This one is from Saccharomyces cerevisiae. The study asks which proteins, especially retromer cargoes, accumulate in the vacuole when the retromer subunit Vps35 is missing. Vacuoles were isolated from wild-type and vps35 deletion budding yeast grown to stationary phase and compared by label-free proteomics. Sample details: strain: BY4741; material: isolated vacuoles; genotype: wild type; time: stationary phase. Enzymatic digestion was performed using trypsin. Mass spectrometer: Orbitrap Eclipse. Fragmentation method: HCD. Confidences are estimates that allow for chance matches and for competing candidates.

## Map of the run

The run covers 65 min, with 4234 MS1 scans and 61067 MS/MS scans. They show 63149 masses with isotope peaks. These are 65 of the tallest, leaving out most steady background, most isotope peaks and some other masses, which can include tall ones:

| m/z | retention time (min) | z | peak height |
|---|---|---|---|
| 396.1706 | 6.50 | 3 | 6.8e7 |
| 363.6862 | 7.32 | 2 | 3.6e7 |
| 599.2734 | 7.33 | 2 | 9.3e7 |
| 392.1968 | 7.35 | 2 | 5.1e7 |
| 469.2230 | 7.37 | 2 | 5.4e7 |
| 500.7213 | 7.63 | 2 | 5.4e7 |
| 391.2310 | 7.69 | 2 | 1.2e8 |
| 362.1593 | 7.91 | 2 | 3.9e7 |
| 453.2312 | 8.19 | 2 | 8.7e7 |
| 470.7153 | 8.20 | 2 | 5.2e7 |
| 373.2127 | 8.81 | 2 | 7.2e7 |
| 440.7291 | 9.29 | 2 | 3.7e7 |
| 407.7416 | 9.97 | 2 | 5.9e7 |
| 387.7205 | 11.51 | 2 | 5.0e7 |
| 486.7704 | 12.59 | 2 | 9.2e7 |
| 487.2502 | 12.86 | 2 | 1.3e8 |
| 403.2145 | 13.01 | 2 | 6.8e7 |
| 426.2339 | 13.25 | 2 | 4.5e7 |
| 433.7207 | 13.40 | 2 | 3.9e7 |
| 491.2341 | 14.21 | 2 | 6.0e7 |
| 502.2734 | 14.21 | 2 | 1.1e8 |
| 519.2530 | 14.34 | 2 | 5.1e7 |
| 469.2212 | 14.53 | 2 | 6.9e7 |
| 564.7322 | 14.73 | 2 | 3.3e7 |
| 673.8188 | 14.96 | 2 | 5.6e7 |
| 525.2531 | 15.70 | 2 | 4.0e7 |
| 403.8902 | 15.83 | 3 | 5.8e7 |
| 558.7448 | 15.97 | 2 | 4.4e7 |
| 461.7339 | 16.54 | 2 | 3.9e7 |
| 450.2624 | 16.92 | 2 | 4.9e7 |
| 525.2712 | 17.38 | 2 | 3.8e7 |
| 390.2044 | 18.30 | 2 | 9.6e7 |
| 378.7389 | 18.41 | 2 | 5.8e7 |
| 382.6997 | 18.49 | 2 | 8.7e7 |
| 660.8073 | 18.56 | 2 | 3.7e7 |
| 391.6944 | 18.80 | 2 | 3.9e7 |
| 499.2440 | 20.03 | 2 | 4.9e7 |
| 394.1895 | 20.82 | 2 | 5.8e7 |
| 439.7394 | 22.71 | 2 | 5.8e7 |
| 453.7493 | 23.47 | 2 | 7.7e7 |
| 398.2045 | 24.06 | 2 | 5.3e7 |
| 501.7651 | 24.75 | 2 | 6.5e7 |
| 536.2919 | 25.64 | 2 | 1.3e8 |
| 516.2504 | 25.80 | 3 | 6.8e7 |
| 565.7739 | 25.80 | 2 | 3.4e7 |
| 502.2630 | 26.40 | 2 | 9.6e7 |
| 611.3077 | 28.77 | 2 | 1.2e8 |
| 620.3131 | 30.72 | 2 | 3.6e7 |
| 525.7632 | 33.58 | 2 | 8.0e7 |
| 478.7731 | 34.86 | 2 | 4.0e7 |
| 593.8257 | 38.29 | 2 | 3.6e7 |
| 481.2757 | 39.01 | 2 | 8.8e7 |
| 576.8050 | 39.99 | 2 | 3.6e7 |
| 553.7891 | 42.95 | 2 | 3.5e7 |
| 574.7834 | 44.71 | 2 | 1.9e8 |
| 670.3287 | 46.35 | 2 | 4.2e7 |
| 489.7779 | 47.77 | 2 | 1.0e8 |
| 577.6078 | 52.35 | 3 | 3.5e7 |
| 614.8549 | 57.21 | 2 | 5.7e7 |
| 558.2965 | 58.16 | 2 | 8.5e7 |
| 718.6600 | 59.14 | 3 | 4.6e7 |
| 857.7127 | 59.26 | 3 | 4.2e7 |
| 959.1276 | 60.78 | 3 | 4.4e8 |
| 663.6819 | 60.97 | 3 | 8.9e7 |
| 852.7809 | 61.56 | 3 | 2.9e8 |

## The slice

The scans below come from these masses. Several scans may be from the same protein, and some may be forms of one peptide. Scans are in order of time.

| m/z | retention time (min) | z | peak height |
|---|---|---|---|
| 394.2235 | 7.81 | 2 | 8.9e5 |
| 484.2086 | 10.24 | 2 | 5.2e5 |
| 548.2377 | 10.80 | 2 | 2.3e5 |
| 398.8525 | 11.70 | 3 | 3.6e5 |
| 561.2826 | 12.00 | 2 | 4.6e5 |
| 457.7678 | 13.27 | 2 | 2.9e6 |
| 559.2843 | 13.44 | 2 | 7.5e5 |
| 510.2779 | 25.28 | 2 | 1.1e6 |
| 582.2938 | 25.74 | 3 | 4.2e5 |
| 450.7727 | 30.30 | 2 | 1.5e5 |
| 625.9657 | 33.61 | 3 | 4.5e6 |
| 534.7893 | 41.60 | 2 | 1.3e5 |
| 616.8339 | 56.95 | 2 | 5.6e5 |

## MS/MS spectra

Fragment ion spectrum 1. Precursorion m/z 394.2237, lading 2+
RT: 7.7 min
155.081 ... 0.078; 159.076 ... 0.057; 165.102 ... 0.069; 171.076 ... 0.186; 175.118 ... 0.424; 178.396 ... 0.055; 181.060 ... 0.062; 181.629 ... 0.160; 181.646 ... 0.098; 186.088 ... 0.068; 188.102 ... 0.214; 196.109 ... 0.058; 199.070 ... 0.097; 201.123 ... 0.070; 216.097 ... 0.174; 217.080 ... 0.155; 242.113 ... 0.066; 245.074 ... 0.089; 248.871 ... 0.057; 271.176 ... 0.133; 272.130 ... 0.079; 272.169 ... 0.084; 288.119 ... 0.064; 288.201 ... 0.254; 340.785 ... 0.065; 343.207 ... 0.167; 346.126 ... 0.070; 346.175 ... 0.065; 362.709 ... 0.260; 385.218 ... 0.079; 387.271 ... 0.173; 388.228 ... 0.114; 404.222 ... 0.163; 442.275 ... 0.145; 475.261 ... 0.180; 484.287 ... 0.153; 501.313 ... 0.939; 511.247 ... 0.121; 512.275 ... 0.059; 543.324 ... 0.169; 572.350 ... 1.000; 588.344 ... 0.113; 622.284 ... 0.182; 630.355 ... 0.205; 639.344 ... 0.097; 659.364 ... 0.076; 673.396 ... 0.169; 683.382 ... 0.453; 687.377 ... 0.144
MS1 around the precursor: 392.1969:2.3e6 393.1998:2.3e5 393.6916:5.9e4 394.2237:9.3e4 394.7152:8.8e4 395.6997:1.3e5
Assigned peaks: 175.118: y1, 186.088: internal AN, 188.102: a2, 199.070: b2-NH3, 216.097: b2, 271.176: y2-NH3, 288.201: y2, 385.218: parent-H2O++, 387.271: y3, 484.287: y4-NH3, 501.313: y4, 572.350: y5, 673.396: y6
Shortlist:
#1 NTANVIR - fair, 65%
#2 NTANVLR - speculative, 30%
Mass alone cannot separate the I and L versions.
Source protein: ADP,ATP carrier protein 2 (PET9, P18239) (or a close relative)

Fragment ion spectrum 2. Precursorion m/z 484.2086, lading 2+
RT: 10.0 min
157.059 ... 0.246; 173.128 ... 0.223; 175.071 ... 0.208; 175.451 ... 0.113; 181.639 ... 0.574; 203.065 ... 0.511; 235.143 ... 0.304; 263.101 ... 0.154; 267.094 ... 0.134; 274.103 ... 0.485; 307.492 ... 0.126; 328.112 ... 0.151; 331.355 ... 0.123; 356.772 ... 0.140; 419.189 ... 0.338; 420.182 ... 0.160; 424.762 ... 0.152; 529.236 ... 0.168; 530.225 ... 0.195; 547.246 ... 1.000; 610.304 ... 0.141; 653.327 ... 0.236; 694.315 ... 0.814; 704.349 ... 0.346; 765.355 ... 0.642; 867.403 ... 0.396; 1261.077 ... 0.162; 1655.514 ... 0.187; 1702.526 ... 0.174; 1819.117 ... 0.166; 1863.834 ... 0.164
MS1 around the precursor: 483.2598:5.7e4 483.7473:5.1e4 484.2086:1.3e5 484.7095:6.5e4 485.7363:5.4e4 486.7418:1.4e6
Assigned peaks: 175.071: a2, 203.065: b2, 274.103: b3, 419.189: y3, 529.236: y4-H2O, 530.225: y4-NH3, 547.246: y4, 694.315: y5, 765.355: y6
Shortlist:
#1 SDAFQEDR - firm, 99%
Source protein: Aspartate aminotransferase, cytoplasmic (AAT2, P23542)

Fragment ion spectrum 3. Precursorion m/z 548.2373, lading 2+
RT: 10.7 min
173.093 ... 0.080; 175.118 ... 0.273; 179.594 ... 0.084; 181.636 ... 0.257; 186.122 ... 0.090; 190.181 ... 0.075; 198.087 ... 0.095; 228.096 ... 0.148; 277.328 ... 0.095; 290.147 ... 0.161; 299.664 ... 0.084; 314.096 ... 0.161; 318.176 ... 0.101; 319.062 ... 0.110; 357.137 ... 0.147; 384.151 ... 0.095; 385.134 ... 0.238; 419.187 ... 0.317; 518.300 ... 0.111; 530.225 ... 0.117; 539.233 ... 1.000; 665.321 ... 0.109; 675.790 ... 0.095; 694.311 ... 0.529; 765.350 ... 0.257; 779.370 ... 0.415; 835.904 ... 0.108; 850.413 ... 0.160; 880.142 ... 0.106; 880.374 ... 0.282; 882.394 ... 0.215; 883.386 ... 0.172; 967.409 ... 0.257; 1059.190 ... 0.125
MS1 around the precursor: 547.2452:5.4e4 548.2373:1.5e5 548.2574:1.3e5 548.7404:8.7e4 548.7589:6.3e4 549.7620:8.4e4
Against scan 2, this peptide measures about 128.06 Da heavier. Recurring here: that scan's y3, y5 and y6.
Assigned peaks: 175.118: y1, 198.087: b2-H2O, 290.147: y2, 314.096: b3-NH3, 384.151: b4-H2O, 385.134: b4-NH3, 419.187: y3, 539.233: parent-H2O++, 694.311: y5, 765.350: y6, 880.374: y7, 967.409: y8
Shortlist:
#1 QSDAFQEDR - firm, 99%
Source protein: Aspartate aminotransferase, cytoplasmic (AAT2, P23542)

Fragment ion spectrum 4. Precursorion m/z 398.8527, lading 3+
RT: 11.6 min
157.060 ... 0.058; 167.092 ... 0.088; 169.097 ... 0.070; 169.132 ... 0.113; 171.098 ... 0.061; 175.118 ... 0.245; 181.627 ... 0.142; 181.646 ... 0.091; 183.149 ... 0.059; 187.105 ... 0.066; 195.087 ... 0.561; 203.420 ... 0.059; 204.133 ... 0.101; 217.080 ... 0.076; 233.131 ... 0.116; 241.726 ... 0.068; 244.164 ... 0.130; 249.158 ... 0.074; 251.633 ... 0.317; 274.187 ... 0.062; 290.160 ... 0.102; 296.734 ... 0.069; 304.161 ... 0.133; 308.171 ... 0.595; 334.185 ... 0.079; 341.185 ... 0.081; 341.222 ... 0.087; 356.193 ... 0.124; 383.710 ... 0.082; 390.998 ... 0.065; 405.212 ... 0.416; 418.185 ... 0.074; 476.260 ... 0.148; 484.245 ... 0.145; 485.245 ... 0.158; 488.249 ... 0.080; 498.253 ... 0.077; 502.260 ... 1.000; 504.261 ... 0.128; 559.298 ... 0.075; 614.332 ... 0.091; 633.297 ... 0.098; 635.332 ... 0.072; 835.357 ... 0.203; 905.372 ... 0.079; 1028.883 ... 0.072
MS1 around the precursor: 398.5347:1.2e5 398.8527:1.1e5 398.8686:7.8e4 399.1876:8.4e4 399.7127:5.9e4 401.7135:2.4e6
Assigned peaks: 171.098: y3++, 187.105: y2-NH3, 204.133: y2, 233.131: a2, 418.185: y7++, 498.253: b5-CH4SO, 504.261: y4, 633.297: y5, 835.357: y7
Shortlist:
#1 M[Oxidation]LVSDEYHGK - good, 90%
Source protein: Ergosterol biosynthesis protein 29 (ERG29, P40207)

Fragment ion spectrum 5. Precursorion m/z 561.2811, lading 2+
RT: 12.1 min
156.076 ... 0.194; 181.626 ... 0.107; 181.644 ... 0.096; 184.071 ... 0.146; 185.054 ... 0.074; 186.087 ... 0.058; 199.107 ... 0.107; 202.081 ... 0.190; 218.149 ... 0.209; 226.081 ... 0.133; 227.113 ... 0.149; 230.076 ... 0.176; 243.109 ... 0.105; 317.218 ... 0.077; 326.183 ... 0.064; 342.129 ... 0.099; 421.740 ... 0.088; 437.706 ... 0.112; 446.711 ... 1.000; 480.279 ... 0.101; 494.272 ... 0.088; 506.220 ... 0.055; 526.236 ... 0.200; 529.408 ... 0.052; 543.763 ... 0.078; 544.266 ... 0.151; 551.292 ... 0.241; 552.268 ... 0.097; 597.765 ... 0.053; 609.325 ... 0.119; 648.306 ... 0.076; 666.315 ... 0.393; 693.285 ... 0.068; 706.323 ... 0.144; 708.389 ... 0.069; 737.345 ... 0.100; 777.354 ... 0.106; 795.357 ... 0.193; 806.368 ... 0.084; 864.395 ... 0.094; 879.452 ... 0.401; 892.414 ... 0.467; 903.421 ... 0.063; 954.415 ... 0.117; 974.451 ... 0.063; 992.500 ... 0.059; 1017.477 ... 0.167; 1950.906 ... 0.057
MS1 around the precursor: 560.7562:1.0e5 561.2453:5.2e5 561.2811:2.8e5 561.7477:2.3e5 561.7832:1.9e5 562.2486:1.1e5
Assigned peaks: 218.149: y2, 226.081: b2-NH3, 243.109: b2, 317.218: y3, 480.279: y4, 552.268: parent-H2O++, 609.325: y5, 708.389: y6, 879.452: y8
Shortlist:
#1 NQGNVEYVAK - firm, 99%
Source protein: Aspartate aminotransferase, cytoplasmic (AAT2, P23542)

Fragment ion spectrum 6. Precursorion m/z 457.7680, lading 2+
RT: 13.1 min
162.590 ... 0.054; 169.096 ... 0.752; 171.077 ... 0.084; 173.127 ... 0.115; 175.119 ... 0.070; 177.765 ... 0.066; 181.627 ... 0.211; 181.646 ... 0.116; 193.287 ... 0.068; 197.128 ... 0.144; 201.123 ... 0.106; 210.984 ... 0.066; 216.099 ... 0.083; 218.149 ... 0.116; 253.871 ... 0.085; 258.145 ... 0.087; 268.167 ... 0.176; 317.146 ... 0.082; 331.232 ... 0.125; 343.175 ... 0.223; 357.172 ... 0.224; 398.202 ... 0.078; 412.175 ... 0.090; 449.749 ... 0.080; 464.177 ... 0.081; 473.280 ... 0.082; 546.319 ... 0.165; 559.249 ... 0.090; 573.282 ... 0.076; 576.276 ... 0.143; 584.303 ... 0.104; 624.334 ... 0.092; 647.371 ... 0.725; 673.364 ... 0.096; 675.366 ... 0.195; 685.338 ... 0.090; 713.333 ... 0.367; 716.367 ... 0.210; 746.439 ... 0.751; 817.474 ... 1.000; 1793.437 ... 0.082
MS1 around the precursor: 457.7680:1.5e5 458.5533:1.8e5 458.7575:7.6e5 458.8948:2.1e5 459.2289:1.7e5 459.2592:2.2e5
Assigned peaks: 169.096: b2, 201.123: y2-NH3, 216.099: internal SQ, 218.149: y2, 268.167: b3, 317.146: internal TSQ, 331.232: y3, 546.319: y5, 584.303: b6, 647.371: y6, 746.439: y7, 817.474: y8
Shortlist:
#1 PAVTSQLAK - firm, 99%
Source protein: Aspartate aminotransferase, cytoplasmic (AAT2, P23542)

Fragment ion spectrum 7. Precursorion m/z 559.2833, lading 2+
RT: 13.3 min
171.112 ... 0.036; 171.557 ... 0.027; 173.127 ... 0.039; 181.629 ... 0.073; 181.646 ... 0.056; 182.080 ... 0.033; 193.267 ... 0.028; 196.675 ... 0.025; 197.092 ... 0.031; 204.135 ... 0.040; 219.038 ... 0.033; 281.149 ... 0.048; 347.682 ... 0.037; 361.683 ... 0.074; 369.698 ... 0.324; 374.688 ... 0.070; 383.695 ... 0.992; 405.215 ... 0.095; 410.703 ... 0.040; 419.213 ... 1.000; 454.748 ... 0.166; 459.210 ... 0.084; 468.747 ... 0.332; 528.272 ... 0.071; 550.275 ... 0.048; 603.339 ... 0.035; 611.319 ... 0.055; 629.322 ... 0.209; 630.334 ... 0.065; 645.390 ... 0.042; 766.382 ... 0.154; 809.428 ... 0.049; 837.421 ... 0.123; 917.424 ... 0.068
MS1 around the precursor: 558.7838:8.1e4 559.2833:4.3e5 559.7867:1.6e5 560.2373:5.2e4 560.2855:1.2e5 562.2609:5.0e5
Assigned peaks: 171.112: internal AV, 182.080: y1, 281.149: y2, 374.688: b6-H2O++, 383.695: b6++, 410.703: b7-NH3++, 419.213: b7++, 468.747: b8++, 528.272: b4, 550.275: parent-H2O++, 611.319: b5-H2O, 629.322: b5, 766.382: b6, 809.428: a7, 837.421: b7
Shortlist:
#1 RLEETHAVY - firm, 98%
Source protein: Aspartate aminotransferase, cytoplasmic (AAT2, P23542)

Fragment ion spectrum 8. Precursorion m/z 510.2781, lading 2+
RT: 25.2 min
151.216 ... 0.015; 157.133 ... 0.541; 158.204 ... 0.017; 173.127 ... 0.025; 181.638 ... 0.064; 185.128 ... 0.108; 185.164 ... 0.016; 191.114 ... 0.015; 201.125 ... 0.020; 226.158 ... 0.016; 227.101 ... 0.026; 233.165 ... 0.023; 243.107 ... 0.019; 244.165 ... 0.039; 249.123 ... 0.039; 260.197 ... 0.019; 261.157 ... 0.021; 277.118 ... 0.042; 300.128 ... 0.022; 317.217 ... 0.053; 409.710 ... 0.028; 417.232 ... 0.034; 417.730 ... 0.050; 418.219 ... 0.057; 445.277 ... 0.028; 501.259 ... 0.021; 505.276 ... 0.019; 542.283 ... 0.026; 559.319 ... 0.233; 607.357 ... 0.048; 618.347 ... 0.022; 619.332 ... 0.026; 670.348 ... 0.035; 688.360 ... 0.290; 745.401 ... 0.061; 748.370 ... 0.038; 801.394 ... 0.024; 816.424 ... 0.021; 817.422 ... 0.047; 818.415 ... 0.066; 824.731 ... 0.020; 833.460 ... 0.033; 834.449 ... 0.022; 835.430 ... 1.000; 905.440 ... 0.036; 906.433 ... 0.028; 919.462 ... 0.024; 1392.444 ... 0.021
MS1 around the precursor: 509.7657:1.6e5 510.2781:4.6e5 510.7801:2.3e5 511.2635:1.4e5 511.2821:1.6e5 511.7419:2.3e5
Assigned peaks: 157.133: a2, 185.128: b2, 233.165: internal IF-CO, 243.107: internal NQ, 249.123: internal FE-CO, 260.197: y2, 261.157: internal IF, 277.118: internal FE, 300.128: internal NQG, 317.217: y3, 418.219: y7++, 445.277: y4, 559.319: y5, 670.348: y6-H2O, 688.360: y6, 817.422: y7-H2O, 835.430: y7
Shortlist:
#1 AIFENQGLK - firm, 99%
Source protein: Aspartate aminotransferase, cytoplasmic (AAT2, P23542)

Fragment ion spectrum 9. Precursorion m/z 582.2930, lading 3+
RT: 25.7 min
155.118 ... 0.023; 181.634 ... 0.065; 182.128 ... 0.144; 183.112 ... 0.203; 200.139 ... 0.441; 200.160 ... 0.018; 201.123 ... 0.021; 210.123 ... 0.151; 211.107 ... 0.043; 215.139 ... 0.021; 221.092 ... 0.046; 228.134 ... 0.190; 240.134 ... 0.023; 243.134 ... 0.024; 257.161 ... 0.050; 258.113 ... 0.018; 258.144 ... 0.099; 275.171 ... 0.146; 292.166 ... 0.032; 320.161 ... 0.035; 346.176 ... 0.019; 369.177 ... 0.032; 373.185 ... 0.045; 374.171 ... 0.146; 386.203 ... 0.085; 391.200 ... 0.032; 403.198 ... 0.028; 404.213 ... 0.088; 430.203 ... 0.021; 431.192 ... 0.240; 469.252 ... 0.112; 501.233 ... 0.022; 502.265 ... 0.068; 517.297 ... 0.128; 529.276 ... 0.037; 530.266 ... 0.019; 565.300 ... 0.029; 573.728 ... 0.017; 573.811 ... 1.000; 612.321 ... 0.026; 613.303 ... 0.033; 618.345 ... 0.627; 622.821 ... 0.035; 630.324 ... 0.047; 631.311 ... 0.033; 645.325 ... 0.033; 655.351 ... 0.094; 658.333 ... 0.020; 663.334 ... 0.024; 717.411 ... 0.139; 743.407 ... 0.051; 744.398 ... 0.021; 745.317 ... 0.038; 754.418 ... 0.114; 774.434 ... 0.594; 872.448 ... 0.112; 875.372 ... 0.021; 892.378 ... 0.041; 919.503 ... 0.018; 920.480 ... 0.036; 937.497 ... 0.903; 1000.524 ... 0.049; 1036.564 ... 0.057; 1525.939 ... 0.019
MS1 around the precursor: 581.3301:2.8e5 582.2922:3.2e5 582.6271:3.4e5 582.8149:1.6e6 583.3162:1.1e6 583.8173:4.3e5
Assigned peaks: 228.134: a3, 501.233: b6, 565.300: y10-H2O++, 622.821: y11++, 655.351: y6, 658.333: y12++, 745.317: b8, 754.418: y7, 892.378: b9
Shortlist:
#1 APSSSAPM[Oxidation]FVVGVNHTK - tentative, 40%
Source protein: Glyceraldehyde-3-phosphate dehydrogenase 1 (TDH1, P00360), if the peptide is right

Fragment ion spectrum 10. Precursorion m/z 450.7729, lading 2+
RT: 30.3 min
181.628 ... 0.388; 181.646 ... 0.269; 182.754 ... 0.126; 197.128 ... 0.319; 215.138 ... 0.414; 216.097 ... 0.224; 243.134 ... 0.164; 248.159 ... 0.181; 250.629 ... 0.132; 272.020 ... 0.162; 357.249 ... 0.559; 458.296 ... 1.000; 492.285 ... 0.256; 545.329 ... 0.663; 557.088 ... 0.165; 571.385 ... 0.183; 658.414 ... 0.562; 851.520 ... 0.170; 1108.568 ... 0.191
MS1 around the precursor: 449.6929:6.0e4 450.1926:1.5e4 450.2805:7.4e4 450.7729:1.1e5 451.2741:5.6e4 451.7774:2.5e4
Assigned peaks: 215.138: a2, 243.134: b2, 357.249: y3, 458.296: y4, 545.329: y5, 658.414: y6
Shortlist:
#1 ELLSTPLK - firm, 99%
Source protein: Ergosterol biosynthesis protein 29 (ERG29, P40207)

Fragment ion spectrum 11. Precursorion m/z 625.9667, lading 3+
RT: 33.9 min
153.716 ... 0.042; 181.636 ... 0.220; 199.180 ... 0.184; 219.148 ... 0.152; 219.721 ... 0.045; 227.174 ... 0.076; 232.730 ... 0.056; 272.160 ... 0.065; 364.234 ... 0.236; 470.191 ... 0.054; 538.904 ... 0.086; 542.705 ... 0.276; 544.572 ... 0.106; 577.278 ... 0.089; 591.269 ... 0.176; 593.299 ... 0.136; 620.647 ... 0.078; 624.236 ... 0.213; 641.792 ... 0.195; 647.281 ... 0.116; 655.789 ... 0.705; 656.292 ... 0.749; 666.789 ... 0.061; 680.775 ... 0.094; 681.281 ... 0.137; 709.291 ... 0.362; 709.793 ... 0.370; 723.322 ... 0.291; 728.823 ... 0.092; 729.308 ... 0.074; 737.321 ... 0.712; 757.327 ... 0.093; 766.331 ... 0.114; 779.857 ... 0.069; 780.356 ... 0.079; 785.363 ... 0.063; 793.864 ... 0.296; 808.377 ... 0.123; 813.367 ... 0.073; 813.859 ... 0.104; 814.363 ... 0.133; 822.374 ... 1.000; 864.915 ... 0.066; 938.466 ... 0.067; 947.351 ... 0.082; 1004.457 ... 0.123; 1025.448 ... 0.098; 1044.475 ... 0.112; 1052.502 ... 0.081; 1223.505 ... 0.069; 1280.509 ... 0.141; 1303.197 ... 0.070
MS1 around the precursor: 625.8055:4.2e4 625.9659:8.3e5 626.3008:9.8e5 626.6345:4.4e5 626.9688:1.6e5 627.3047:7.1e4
Assigned peaks: 199.180: a2, 227.174: b2, 272.160: y3-H2O, 364.234: b3, 591.269: b10++, 593.299: b5, 647.281: b11-NH3++, 655.789: b11++, 656.292: b11++ isotope, 737.321: b12++, 793.864: b13++, 813.367: b14-H2O++, 813.859: b14-NH3++, 814.363: b14-NH3++ isotope, 822.374: b14++, 1044.475: b9
Shortlist:
#1 LIHNDSSYNHEYLGIT - firm, 99%
Source protein: Aspartate aminotransferase, cytoplasmic (AAT2, P23542)

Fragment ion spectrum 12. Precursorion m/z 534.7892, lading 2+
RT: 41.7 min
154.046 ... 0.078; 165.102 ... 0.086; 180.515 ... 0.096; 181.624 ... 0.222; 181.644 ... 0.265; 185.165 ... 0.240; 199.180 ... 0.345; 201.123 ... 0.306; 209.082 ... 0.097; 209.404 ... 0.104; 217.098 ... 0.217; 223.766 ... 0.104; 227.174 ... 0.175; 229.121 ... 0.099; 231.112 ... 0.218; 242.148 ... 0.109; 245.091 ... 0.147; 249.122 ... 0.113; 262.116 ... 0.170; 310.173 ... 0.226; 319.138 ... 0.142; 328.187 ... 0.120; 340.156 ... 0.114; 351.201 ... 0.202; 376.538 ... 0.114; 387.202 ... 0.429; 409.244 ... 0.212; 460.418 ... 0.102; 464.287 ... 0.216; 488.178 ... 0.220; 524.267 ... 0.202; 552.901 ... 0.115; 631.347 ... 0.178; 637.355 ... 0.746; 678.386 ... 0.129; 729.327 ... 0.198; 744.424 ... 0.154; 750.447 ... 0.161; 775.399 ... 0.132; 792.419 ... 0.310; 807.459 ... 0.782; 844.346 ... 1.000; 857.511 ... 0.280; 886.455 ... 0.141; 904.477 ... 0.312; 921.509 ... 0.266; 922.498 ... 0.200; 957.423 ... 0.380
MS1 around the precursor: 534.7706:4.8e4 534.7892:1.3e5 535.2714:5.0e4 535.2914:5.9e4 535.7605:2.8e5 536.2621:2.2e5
Assigned peaks: 245.091: b2-NH3, 262.116: b2, 310.173: y2, 319.138: b3, 328.187: internal IDV, 409.244: y3, 524.267: y4, 637.355: y5, 750.447: y6, 807.459: y7, 904.477: y8-NH3, 921.509: y8
Shortlist:
#1 FNGLIDVYK - fair, 65%
#2 FNGLLDVYK - speculative, 30%
Mass alone cannot separate the I and L versions.
Source protein: ADP,ATP carrier protein 2 (PET9, P18239) (or a close relative)

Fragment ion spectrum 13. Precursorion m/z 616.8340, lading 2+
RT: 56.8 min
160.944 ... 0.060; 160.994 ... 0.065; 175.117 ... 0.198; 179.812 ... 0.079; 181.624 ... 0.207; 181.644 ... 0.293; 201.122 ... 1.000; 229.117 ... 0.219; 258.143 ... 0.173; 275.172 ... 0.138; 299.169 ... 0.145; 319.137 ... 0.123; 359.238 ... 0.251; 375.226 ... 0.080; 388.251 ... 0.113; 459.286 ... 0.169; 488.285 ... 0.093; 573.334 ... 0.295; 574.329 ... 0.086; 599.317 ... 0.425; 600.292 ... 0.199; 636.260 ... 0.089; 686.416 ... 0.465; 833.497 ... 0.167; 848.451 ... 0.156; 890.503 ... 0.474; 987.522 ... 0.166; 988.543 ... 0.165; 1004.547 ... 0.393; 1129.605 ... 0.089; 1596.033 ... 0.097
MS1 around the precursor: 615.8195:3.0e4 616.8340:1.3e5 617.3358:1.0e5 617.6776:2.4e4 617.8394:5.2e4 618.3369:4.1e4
Assigned peaks: 201.122: a2, 229.117: b2, 258.143: y2-NH3, 275.172: y2, 299.169: internal LNA, 319.137: internal NGF, 388.251: y3, 459.286: y4, 573.334: y5, 686.416: y6, 890.503: y8, 987.522: y9-NH3, 1004.547: y9
Shortlist:
#1 DLNGFLNAIQK - firm, 99%
Source protein: Aspartate aminotransferase, cytoplasmic (AAT2, P23542)

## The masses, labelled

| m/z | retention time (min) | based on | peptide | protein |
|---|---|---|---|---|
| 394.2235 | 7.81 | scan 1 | NTANVIR (I or L uncertain) | PET9 (or a close relative) |
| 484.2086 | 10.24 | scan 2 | SDAFQEDR | AAT2 |
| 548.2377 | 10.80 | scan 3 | QSDAFQEDR | AAT2 |
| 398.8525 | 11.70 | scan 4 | M[Oxidation]LVSDEYHGK | ERG29 |
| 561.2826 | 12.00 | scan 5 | NQGNVEYVAK | AAT2 |
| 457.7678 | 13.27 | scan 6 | PAVTSQLAK | AAT2 |
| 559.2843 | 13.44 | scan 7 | RLEETHAVY | AAT2 |
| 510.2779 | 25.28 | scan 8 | AIFENQGLK | AAT2 |
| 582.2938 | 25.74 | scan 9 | APSSSAPM[Oxidation]FVVGVNHTK (only a guess) | TDH1, if the peptide is right |
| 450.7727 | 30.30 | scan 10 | ELLSTPLK | ERG29 |
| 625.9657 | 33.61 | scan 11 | LIHNDSSYNHEYLGIT | AAT2 |
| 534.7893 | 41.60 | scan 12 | FNGLIDVYK (I or L uncertain) | PET9 (or a close relative) |
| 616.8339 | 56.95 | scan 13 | DLNGFLNAIQK | AAT2 |

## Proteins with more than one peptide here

- Scans 1 and 12: 2 peptides of ADP,ATP carrier protein 2 (PET9, P18239). These scans cover residues 90-96 and 170-178 of its 318 residues. Each could also come from a close relative.
- Scans 2, 3, 5, 6, 7, 8, 11 and 13: 8 peptides of Aspartate aminotransferase, cytoplasmic (AAT2, P23542). These scans cover residues 59-74, 91-99, 140-148, 163-173, 282-290, 373-381 and 394-403 of its 418 residues.
- Scans 4 and 10: 2 peptides of Ergosterol biosynthesis protein 29 (ERG29, P40207). These scans cover residues 83-92 and 134-141 of its 237 residues.